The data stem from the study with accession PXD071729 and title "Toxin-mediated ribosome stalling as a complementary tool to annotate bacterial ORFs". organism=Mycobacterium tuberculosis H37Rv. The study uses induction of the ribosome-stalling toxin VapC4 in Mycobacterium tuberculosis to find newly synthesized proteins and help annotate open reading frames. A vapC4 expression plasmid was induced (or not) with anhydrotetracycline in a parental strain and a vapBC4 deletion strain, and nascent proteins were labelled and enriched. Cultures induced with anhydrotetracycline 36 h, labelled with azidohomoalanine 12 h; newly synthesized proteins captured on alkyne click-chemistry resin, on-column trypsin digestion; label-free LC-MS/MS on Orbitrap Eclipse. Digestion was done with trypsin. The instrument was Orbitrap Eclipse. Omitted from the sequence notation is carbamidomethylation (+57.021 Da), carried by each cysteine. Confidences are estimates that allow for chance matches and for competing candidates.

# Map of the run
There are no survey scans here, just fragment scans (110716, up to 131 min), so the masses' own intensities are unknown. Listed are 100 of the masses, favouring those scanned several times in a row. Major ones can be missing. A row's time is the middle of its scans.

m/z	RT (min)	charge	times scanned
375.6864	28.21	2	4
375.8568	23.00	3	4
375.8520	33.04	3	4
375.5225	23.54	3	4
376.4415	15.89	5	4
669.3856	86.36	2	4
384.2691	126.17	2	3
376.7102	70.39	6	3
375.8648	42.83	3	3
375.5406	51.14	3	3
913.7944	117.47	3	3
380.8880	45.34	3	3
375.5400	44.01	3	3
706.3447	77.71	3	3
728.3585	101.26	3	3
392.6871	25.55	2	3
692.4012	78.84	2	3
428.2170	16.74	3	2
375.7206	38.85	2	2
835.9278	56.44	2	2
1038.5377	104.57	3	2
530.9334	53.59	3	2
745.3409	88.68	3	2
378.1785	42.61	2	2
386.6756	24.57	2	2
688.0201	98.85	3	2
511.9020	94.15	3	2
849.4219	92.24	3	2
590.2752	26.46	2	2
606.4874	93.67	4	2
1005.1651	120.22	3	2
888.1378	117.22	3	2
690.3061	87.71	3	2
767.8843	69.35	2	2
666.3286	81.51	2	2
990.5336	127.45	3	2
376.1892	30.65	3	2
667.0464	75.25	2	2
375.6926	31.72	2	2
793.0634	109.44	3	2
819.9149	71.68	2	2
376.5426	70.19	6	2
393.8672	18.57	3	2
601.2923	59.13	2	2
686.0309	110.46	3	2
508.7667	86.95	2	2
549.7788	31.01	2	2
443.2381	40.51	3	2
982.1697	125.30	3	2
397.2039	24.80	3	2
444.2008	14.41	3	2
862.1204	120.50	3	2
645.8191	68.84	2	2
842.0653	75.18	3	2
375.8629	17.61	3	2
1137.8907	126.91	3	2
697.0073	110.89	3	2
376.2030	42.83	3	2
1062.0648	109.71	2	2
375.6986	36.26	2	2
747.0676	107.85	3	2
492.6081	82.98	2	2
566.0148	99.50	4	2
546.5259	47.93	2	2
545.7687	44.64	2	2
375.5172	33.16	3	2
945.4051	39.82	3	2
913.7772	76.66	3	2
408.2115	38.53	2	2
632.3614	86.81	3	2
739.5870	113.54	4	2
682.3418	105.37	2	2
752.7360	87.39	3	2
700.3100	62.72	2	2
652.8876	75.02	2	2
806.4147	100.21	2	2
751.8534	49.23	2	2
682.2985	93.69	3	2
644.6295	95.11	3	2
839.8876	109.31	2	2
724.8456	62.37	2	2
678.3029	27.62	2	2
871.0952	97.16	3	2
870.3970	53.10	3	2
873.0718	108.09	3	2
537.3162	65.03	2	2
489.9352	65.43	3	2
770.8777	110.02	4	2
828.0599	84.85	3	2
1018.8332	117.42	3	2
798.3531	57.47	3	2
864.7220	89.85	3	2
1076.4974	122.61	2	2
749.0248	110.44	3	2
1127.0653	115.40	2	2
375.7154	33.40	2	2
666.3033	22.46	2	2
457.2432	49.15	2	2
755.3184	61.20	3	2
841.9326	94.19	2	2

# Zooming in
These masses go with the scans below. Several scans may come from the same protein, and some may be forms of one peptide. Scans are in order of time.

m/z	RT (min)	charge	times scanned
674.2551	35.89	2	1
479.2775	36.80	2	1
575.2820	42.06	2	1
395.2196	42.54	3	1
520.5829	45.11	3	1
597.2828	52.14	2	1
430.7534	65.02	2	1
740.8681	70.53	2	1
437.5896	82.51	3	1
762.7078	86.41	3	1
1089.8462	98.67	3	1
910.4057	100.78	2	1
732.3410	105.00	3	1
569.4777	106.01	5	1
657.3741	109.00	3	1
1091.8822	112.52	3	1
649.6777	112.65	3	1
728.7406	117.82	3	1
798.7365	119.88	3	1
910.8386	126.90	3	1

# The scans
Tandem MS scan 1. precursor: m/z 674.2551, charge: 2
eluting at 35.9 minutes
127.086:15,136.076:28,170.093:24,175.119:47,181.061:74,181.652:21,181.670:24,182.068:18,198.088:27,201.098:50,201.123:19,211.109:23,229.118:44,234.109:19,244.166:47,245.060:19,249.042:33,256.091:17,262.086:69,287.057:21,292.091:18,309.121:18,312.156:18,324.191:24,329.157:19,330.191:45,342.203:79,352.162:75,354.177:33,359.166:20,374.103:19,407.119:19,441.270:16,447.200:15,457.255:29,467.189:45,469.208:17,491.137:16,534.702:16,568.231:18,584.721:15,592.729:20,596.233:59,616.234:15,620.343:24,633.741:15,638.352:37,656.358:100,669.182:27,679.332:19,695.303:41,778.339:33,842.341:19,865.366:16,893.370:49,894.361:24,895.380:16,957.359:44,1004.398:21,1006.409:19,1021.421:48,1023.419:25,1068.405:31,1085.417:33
Plausible peptides: unidentified

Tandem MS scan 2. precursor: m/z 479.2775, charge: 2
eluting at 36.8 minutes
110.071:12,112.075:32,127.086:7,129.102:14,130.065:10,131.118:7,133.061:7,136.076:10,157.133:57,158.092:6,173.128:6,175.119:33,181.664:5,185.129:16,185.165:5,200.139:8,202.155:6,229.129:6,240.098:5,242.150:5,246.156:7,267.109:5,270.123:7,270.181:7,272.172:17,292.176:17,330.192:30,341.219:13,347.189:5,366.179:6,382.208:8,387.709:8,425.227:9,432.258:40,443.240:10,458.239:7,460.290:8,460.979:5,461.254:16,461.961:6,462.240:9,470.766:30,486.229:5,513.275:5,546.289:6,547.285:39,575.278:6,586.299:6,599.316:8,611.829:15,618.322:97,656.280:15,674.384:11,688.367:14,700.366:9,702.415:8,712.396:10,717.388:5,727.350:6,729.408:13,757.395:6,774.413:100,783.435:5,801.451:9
Plausible peptides: {"RAEELLAR": 0.85}
Protein: Uncharacterized ABC transporter ATP-binding protein Rv0073 (Rv0073, P9WQK5)
Marked peaks: [(158.09, "y1-NH3"), (175.12, "y1"), (229.13, "y2-NH3"), (246.16, "y2"), (292.18, "y5-H2O++"), (458.24, "a4"), (470.77, "prec-NH3++"), (486.23, "b4"), (599.32, "b5"), (712.40, "b6"), (783.44, "b7"), (801.45, "y7")]

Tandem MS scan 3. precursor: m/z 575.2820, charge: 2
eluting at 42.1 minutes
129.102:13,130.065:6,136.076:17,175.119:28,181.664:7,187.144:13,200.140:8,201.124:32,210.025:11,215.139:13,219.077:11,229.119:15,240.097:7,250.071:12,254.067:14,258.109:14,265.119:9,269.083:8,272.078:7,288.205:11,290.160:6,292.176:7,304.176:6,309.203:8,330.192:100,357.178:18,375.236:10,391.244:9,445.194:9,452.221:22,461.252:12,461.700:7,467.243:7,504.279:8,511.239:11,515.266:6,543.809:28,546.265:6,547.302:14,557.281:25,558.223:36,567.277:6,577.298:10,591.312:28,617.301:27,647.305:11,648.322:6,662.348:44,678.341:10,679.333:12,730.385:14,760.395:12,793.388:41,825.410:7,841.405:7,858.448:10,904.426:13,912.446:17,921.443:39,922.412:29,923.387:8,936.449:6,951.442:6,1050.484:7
Plausible peptides: {"VEQMASESLR": 0.99}
Protein: Uncharacterized protein (Rv0123, O07173)
Marked peaks: [(175.12, "y1"), (201.12, "a2"), (229.12, "b2"), (288.21, "y2"), (357.18, "b3"), (375.24, "y3"), (452.22, "y8-H2O++"), (504.28, "y4"), (591.31, "y5"), (662.35, "y6"), (793.39, "y7"), (904.43, "y8-NH3"), (921.44, "y8"), (1050.48, "y9")]

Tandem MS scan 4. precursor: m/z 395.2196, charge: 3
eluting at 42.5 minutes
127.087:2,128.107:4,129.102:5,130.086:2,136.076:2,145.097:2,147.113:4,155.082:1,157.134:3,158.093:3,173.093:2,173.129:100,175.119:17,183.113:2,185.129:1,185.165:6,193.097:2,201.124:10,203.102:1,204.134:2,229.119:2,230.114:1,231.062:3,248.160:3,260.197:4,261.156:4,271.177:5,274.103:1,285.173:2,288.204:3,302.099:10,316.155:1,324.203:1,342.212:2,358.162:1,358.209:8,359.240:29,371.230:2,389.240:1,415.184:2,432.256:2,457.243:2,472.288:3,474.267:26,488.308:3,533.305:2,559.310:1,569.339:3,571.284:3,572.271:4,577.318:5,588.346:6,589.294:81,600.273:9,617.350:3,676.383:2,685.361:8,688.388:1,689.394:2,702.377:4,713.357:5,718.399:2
Plausible peptides: {"EREANLIPGGK": 0.90}
Protein: Uncharacterized protein (Rv0123, O07173)
Marked peaks: [(129.10, "y1-H2O"), (130.09, "y1-NH3"), (147.11, "y1"), (204.13, "y2"), (261.16, "y3"), (358.21, "y4"), (600.27, "b5"), (685.36, "a6"), (713.36, "b6")]
Probably mixed in: SLDDAIR, 2+, precursor 395.21. Ions: y1 175.12, b2 201.12, y2 288.20, y3 359.24, y4 474.27, y5 589.29, y6 702.38

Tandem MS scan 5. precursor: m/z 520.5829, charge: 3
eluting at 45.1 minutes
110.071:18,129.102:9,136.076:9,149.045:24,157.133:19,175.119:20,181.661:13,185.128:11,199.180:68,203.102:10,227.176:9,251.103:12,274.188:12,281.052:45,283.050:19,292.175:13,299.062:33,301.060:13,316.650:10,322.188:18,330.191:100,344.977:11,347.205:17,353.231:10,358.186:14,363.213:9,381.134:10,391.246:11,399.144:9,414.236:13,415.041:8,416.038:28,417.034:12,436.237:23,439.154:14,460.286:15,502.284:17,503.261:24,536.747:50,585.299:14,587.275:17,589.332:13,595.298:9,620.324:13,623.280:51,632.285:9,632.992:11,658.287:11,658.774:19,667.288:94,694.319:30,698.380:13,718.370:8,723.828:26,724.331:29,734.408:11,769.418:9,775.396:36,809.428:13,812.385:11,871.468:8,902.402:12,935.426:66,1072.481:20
Plausible peptides: {"LICTHCGEEITAR": 0.99}
Protein: Uncharacterized HTH-type transcriptional regulator Rv3095 (Rv3095, P9WMG3) (or a close relative)
Marked peaks: [(110.07, "imm(H)"), (175.12, "y1"), (199.18, "a2"), (227.18, "b2"), (347.21, "y3"), (381.13, "internal-CTH-H2O"), (399.14, "internal-CTH"), (460.29, "y4"), (536.75, "y9++"), (587.28, "y10++"), (589.33, "y5"), (658.29, "y11-H2O++"), (658.77, "y11-NH3++"), (667.29, "y11++"), (718.37, "y6"), (723.83, "y12++"), (724.33, "y12++ 13C"), (775.40, "y7"), (935.43, "y8"), (1072.48, "y9")]
Probably mixed in: ERELGLATGPDGKES, 3+, precursor 520.26. Ions: b5 585.30, y6 632.29, b6 698.38, b7 769.42

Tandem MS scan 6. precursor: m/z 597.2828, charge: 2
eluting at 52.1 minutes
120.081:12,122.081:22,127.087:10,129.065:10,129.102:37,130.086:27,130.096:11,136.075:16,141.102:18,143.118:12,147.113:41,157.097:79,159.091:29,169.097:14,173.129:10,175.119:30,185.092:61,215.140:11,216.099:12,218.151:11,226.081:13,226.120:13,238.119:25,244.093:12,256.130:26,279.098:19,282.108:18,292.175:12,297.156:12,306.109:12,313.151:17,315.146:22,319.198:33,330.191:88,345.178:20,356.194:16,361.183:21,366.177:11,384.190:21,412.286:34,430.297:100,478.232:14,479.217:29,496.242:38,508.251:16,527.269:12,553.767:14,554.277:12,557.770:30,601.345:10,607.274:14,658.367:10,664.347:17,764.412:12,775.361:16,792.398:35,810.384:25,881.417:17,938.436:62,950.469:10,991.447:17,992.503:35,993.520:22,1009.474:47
Plausible peptides: unknown

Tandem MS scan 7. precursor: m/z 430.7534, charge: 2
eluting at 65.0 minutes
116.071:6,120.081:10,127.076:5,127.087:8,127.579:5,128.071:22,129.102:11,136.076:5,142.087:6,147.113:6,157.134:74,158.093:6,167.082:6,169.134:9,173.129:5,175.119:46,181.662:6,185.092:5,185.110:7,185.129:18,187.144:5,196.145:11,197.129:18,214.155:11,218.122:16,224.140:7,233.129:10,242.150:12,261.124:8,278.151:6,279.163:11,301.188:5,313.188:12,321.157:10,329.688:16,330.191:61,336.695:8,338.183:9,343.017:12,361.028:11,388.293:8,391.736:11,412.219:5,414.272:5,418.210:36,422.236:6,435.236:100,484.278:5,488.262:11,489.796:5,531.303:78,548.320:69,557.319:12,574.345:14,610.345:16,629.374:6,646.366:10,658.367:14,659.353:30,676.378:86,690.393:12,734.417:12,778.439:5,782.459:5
Plausible peptides: {"ALAGLPYR": 0.80}
Protein: Alpha-pyrone synthesis polyketide synthase-like Pks18 (pks18, P9WPF1), if the peptide is right
Marked peaks: [(136.08, "imm(Y)"), (157.13, "a2"), (158.09, "y1-NH3"), (175.12, "y1"), (185.13, "b2"), (233.13, "internal-PY-CO"), (242.15, "internal-LAG"), (261.12, "internal-PY"), (313.19, "b4"), (321.16, "y2-NH3"), (338.18, "y2"), (418.21, "y3-NH3"), (422.24, "prec-NH3++"), (435.24, "y3"), (548.32, "y4"), (659.35, "y6-NH3"), (676.38, "y6")]

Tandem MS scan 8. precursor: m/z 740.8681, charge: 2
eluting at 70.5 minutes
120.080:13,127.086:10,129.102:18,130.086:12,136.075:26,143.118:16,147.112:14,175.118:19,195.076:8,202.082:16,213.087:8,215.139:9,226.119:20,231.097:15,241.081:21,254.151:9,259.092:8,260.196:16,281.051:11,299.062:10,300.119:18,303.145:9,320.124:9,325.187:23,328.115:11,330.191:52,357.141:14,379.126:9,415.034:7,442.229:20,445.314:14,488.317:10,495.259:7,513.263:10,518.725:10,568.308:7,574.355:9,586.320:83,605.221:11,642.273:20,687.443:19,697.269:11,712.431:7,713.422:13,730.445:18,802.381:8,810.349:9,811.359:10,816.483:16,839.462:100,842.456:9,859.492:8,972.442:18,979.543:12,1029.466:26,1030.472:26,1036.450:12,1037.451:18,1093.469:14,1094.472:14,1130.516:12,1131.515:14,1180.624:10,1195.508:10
Plausible peptides: {"GDPSDGLPGVPGVGEK": 0.90}
Protein: 5'-3' exonuclease (Rv2090, P9WNU3) (or a close relative)
Marked peaks: [(129.10, "y1-H2O"), (130.09, "y1-NH3"), (147.11, "y1"), (254.15, "internal-PGV"), (300.12, "internal-DPS"), (325.19, "internal-GLPG"), (357.14, "b4"), (568.31, "y6-H2O"), (586.32, "y6"), (642.27, "b7"), (839.46, "y9")]

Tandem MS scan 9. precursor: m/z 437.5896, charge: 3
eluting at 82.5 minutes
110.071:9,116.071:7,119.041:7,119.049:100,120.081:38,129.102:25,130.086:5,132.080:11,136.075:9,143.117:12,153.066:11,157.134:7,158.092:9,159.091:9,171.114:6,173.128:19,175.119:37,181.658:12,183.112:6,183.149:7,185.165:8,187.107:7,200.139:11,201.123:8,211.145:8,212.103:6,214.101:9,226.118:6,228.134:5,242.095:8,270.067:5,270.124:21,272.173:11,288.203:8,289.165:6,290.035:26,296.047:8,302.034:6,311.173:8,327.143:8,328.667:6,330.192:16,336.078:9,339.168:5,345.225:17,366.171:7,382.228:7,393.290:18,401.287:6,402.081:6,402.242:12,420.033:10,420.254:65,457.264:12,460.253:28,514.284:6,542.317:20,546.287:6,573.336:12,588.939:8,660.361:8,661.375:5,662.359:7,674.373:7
Plausible peptides: {"NLGIPRPTLSSR": 0.90}
Protein: Uncharacterized HTH-type transcriptional regulator Rv3095 (Rv3095, P9WMG3) (or a close relative)
Marked peaks: [(158.09, "y1-NH3"), (175.12, "y1"), (200.14, "a2"), (228.13, "b2"), (457.26, "y8++"), (542.32, "y10++"), (546.29, "y5-NH3"), (660.36, "y6")]

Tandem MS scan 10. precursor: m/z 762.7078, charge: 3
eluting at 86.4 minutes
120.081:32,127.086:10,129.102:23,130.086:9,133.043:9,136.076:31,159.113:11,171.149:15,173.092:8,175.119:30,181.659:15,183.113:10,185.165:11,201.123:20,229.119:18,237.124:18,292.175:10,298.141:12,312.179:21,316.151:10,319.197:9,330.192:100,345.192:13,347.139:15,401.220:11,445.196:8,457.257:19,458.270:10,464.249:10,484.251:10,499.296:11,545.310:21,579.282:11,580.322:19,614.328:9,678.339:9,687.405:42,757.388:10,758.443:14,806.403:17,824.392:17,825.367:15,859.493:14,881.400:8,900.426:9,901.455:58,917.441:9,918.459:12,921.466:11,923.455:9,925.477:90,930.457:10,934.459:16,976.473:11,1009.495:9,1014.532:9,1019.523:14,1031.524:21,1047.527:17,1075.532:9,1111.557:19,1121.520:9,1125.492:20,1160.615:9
Plausible peptides: {"VVSASANGAYAEFCTAPASLTAK": 0.90}
Protein: Probable quinone reductase Qor (NADPH:quinone reductase) (Zeta-crystallin homolog protein) (qor, O53146)
Marked peaks: [(120.08, "imm(F)"), (129.10, "y1-H2O"), (130.09, "y1-NH3"), (133.04, "imm(C(cam))"), (136.08, "imm(Y)"), (171.15, "a2"), (201.12, "y2-NH3"), (319.20, "y3"), (687.41, "y7"), (757.39, "b9"), (758.44, "y8"), (859.49, "y9"), (1019.52, "y10")]

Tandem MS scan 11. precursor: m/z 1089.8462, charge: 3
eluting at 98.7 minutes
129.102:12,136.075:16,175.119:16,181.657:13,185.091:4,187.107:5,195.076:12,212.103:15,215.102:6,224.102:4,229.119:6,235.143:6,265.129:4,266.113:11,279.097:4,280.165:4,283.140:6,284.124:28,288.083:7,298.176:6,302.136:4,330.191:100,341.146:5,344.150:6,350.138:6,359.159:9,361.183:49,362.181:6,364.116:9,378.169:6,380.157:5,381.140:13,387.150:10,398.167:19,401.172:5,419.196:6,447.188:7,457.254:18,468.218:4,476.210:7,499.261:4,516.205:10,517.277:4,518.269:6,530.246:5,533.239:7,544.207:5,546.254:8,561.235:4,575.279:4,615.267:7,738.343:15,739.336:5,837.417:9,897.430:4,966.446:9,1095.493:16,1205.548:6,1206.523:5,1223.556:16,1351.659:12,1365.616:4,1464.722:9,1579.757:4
Plausible peptides: {"NPADYVIGDDVEVSDVDLKQEEVYVDGER": 0.99}
Protein: Uncharacterized protein (Rv0123, O07173)
Marked peaks: [(136.08, "imm(Y)"), (175.12, "y1"), (187.11, "internal-VS"), (195.08, "b2-NH3"), (212.10, "b2"), (215.10, "internal-DV"), (229.12, "internal-VE"), (265.13, "b3-H2O"), (266.11, "b3-NH3"), (279.10, "internal-DY"), (283.14, "b3"), (284.12, "internal-PAD"), (288.08, "internal-GDD"), (302.14, "internal-VSD"), (344.15, "y3-NH3"), (350.14, "internal-ADY"), (361.18, "y3"), (378.17, "internal-DYV"), (380.16, "b4-H2O"), (381.14, "b4-NH3"), (387.15, "internal-QEE"), (398.17, "b4"), (447.19, "internal-PADY"), (476.21, "y4"), (533.24, "a5"), (544.21, "b5-NH3"), (546.25, "internal-PADYV"), (561.24, "b5"), (575.28, "y5"), (738.34, "y6"), (837.42, "y7"), (897.43, "y15++"), (966.45, "y8"), (1095.49, "y9"), (1205.55, "y10-H2O"), (1206.52, "y10-NH3"), (1223.56, "y10"), (1351.66, "y11"), (1464.72, "y12"), (1579.76, "y13")]

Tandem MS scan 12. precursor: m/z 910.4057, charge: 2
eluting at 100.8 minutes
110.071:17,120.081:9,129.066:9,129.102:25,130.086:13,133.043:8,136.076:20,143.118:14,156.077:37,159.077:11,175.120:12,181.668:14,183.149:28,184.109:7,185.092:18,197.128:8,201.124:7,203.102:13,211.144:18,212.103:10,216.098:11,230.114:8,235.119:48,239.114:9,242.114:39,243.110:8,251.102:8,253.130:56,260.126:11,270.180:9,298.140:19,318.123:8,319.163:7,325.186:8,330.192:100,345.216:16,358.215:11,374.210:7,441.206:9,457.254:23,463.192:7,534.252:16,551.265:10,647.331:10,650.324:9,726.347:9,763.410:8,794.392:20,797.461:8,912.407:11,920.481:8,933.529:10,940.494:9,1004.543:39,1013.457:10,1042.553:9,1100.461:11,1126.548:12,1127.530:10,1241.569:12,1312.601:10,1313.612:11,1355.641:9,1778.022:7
Plausible peptides: {"AGTDYADLTGELMFCR": 0.90}
Protein: Trans-acting enoyl reductase (Rv2953, P9WGV5)
Marked peaks: [(120.08, "imm(F)"), (129.07, "b2"), (133.04, "imm(C(cam))"), (136.08, "imm(Y)"), (175.12, "y1"), (212.10, "b3-H2O"), (230.11, "b3"), (318.12, "y2-NH3"), (726.35, "y5"), (912.41, "y7"), (1013.46, "y8"), (1126.55, "y9"), (1241.57, "y10"), (1312.60, "y11"), (1313.61, "y11 13C")]

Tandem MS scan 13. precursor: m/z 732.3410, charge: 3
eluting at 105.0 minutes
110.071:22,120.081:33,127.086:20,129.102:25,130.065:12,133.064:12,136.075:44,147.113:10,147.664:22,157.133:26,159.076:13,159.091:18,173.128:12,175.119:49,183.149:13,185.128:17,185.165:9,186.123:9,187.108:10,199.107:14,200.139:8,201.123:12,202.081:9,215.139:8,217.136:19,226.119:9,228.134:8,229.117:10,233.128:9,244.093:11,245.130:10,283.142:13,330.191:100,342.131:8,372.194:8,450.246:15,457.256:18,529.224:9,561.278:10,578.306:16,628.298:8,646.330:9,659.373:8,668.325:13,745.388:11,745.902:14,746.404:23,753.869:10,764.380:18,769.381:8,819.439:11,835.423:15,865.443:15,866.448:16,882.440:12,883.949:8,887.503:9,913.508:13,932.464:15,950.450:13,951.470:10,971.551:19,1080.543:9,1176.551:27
Plausible peptides: {"DAGADVVLDYPEDAWQFAGR": 0.99}
Protein: Probable quinone reductase Qor (NADPH:quinone reductase) (Zeta-crystallin homolog protein) (qor, O53146)
Marked peaks: [(120.08, "imm(F)"), (136.08, "imm(Y)"), (159.08, "a2"), (159.09, "imm(W)"), (175.12, "y1"), (244.09, "b3"), (342.13, "internal-PED"), (450.25, "y4"), (529.22, "b6"), (561.28, "y5-NH3"), (578.31, "y5"), (628.30, "b7"), (764.38, "y6"), (835.42, "y7"), (950.45, "y8"), (1176.55, "y10")]

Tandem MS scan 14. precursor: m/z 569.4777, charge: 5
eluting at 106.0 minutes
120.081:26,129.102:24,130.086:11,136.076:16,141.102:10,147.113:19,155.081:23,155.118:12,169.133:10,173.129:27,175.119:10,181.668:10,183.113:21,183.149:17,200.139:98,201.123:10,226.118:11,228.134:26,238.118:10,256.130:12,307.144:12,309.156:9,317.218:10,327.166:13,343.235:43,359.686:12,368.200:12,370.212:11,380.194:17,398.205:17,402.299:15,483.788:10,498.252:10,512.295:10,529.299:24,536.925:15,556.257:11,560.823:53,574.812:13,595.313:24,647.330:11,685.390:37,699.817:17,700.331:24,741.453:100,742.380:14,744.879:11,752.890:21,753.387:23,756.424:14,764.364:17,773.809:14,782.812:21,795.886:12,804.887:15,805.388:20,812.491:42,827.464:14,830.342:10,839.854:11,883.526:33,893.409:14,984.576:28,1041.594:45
Plausible peptides: no confident match

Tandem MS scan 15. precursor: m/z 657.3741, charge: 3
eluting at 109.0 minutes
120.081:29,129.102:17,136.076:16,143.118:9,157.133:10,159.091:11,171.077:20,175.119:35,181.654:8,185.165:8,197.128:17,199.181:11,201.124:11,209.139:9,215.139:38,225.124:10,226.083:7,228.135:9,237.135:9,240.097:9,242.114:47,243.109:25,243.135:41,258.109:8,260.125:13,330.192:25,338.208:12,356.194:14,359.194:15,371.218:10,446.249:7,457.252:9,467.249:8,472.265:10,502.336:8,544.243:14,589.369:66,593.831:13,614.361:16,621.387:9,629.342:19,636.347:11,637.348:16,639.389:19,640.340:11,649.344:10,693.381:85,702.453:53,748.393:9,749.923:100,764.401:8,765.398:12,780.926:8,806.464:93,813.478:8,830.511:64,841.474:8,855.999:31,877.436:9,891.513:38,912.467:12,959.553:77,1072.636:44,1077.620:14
Plausible peptides: {"STAVLLAQSGLALALDRDR": 0.90}
Protein: Trans-acting enoyl reductase (Rv2953, P9WGV5)
Marked peaks: [(171.08, "b2-H2O"), (175.12, "y1"), (242.11, "b3-H2O"), (260.13, "b3"), (359.19, "b4"), (446.25, "y3"), (593.83, "y11++"), (649.34, "y12-NH3++"), (693.38, "y13++"), (749.92, "y14++"), (806.46, "y15++"), (856.00, "y16++"), (891.51, "y17++")]
Probably mixed in: ELLEQISTLIR, 2+, precursor 657.89. Ions: b2 243.14, y4 502.34, y5 589.37, y6 702.45, y7 830.51, y8 959.55, y9 1072.64

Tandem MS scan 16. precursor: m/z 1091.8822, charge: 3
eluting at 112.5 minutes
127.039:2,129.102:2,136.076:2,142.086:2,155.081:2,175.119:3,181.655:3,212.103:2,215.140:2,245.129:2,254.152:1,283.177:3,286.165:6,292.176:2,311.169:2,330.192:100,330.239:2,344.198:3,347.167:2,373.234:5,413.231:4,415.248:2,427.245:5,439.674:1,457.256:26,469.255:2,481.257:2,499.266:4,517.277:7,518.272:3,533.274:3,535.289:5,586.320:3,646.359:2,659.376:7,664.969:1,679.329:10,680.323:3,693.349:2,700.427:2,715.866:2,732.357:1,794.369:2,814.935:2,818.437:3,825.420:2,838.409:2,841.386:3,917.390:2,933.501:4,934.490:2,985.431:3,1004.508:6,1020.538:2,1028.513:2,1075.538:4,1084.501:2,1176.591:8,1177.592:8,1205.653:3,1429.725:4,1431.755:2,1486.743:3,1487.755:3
Plausible peptides: {"ELPFVIGSEVCGTVEAVGPGVTAADTAISVGDR": 0.90}
Protein: Probable quinone reductase Qor (NADPH:quinone reductase) (Zeta-crystallin homolog protein) (qor, O53146)
Marked peaks: [(175.12, "y1"), (215.14, "a2"), (347.17, "y3"), (533.27, "y5"), (586.32, "b5"), (646.36, "y6"), (818.44, "y8"), (934.49, "y20-NH3++"), (1004.51, "y10"), (1075.54, "y11"), (1176.59, "y12"), (1177.59, "y12 13C"), (1429.73, "y15"), (1486.74, "y16"), (1487.76, "y16 13C")]

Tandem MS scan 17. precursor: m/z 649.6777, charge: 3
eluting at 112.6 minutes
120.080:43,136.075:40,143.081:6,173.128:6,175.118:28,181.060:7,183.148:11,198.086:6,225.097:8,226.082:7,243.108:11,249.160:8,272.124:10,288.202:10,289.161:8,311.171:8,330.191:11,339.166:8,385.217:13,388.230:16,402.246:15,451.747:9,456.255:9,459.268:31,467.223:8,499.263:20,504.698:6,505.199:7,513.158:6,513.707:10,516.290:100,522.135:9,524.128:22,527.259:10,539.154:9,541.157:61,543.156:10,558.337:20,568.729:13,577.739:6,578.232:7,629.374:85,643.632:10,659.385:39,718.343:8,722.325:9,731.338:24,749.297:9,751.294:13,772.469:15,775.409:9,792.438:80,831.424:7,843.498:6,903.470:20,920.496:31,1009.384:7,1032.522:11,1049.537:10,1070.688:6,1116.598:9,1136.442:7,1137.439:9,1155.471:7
Plausible peptides: {"AAELFDAIGSEAITVAVGGR": 0.99}
Protein: Probable quinone reductase Qor (NADPH:quinone reductase) (Zeta-crystallin homolog protein) (qor, O53146)
Marked peaks: [(120.08, "imm(F)"), (143.08, "b2"), (175.12, "y1"), (272.12, "b3"), (289.16, "y3"), (330.19, "y7++"), (388.23, "y4"), (459.27, "y5"), (558.34, "y6"), (659.39, "y7"), (718.34, "b7"), (772.47, "y8"), (831.42, "b8"), (843.50, "y9"), (1116.60, "y12")]

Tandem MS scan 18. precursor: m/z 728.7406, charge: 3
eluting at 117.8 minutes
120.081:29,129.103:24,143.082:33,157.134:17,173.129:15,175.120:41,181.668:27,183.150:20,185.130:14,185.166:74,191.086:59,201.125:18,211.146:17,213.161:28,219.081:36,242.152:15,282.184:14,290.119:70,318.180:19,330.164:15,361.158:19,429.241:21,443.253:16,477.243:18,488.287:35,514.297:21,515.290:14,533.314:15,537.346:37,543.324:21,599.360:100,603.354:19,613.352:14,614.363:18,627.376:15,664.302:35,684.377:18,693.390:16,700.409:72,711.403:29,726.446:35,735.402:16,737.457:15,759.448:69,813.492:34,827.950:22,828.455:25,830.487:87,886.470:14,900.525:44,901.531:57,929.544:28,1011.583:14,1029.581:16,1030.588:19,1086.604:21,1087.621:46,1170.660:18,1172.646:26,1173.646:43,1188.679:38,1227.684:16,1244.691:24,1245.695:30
Plausible peptides: {"SMAAPILAAAVTGTVAGTIGLGNK": 0.99}
Protein: Trans-acting enoyl reductase (Rv2953, P9WGV5)
Marked peaks: [(129.10, "y1-H2O"), (191.09, "a2"), (219.08, "b2"), (242.15, "internal-AAV"), (282.18, "internal-API"), (290.12, "b3"), (318.18, "y3"), (361.16, "b4"), (488.29, "y5"), (537.35, "internal-PILAAA"), (684.38, "b7"), (759.45, "y8"), (830.49, "y9"), (929.54, "y10"), (1030.59, "y11"), (1087.62, "y12"), (1170.66, "y13-H2O"), (1188.68, "y13")]
Probably mixed in: VISELIAIVASGQSLTPEVVR, 3+, precursor 727.75. Ions: y1 175.12, b2 213.16, b4 429.24, y5 599.36, y6 700.41, b7 726.45, y7 813.49, y8 900.53

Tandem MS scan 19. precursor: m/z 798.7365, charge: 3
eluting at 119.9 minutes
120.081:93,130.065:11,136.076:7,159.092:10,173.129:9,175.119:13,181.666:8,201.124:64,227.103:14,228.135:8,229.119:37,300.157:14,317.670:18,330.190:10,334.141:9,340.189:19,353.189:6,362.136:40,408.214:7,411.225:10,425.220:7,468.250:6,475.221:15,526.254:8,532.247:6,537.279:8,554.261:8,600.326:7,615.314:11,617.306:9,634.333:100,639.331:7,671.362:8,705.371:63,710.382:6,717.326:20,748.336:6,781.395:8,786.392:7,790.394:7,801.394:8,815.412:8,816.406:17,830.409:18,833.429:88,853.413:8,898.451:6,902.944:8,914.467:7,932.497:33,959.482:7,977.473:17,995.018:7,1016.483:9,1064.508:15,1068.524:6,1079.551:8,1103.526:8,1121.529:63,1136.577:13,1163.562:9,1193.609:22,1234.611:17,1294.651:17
Plausible peptides: {"DLAPELAGFWTGGFVQAPFNTR": 0.99}
Protein: Trans-acting enoyl reductase (Rv2953, P9WGV5)
Marked peaks: [(120.08, "imm(F)"), (159.09, "imm(W)"), (175.12, "y1"), (201.12, "a2"), (227.10, "internal-PE"), (228.14, "internal-VQ"), (229.12, "b2"), (300.16, "b3"), (317.67, "y5++"), (340.19, "internal-PEL"), (353.19, "y6++"), (408.21, "y7-H2O++"), (411.23, "internal-LAPE"), (468.25, "internal-PELAG"), (526.25, "b5"), (537.28, "y4"), (615.31, "internal-PELAGF"), (617.31, "y5-NH3"), (634.33, "y5"), (639.33, "b6"), (705.37, "y6"), (815.41, "y7-H2O"), (816.41, "y7-NH3"), (833.43, "y7"), (914.47, "b9"), (932.50, "y8"), (1136.58, "y10"), (1193.61, "y11"), (1294.65, "y12")]

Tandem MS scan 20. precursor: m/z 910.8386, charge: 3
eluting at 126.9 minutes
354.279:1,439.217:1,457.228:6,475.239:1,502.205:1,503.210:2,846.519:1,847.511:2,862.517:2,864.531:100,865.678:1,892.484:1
Plausible peptides: no reliable match

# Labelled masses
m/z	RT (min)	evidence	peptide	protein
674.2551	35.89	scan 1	no label	-
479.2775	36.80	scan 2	RAEELLAR	Rv0073
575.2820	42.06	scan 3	VEQMASESLR	Uncharacterized protein (O07173)
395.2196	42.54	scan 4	EREANLIPGGK	Uncharacterized protein (O07173)
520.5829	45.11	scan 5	LICTHCGEEITAR	Rv3095 (or a close relative)
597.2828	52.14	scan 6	no label	-
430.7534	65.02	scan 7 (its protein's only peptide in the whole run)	ALAGLPYR (uncertain)	pks18, if the peptide is right (rests on one peptide)
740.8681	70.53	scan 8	GDPSDGLPGVPGVGEK	Rv2090 (or a close relative)
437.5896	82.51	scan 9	NLGIPRPTLSSR	Rv3095 (or a close relative)
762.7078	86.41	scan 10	VVSASANGAYAEFCTAPASLTAK	qor
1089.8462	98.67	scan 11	NPADYVIGDDVEVSDVDLKQEEVYVDGER	Uncharacterized protein (O07173)
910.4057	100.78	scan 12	AGTDYADLTGELMFCR	Rv2953
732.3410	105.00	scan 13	DAGADVVLDYPEDAWQFAGR	qor
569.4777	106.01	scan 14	no label	-
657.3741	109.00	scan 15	STAVLLAQSGLALALDRDR	Rv2953
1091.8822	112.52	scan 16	ELPFVIGSEVCGTVEAVGPGVTAADTAISVGDR	qor
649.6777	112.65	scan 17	AAELFDAIGSEAITVAVGGR	qor
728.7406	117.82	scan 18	SMAAPILAAAVTGTVAGTIGLGNK	Rv2953
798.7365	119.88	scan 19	DLAPELAGFWTGGFVQAPFNTR	Rv2953
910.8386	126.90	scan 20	no label	-

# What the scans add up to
- Scans 3, 4 and 11: 3 peptides of Uncharacterized protein (Rv0123, O07173). These scans cover residues 7-35, 41-50 and 54-64 of its 122 residues.
- Scans 5 and 9: 2 peptides of Uncharacterized HTH-type transcriptional regulator Rv3095 (Rv3095, P9WMG3). These scans cover residues 47-58 and 129-141 of its 158 residues. Each could also come from a close relative.
- Scans 10, 13, 16 and 17: 4 peptides of Probable quinone reductase Qor (NADPH:quinone reductase) (Zeta-crystallin homolog protein) (qor, O53146). These scans cover residues 54-109, 184-203 and 283-302 of its 328 residues.
- Scans 12, 15, 18 and 19: 4 peptides of Trans-acting enoyl reductase (Rv2953, P9WGV5). These scans cover residues 104-119, 235-256, 284-307 and 365-383 of its 418 residues.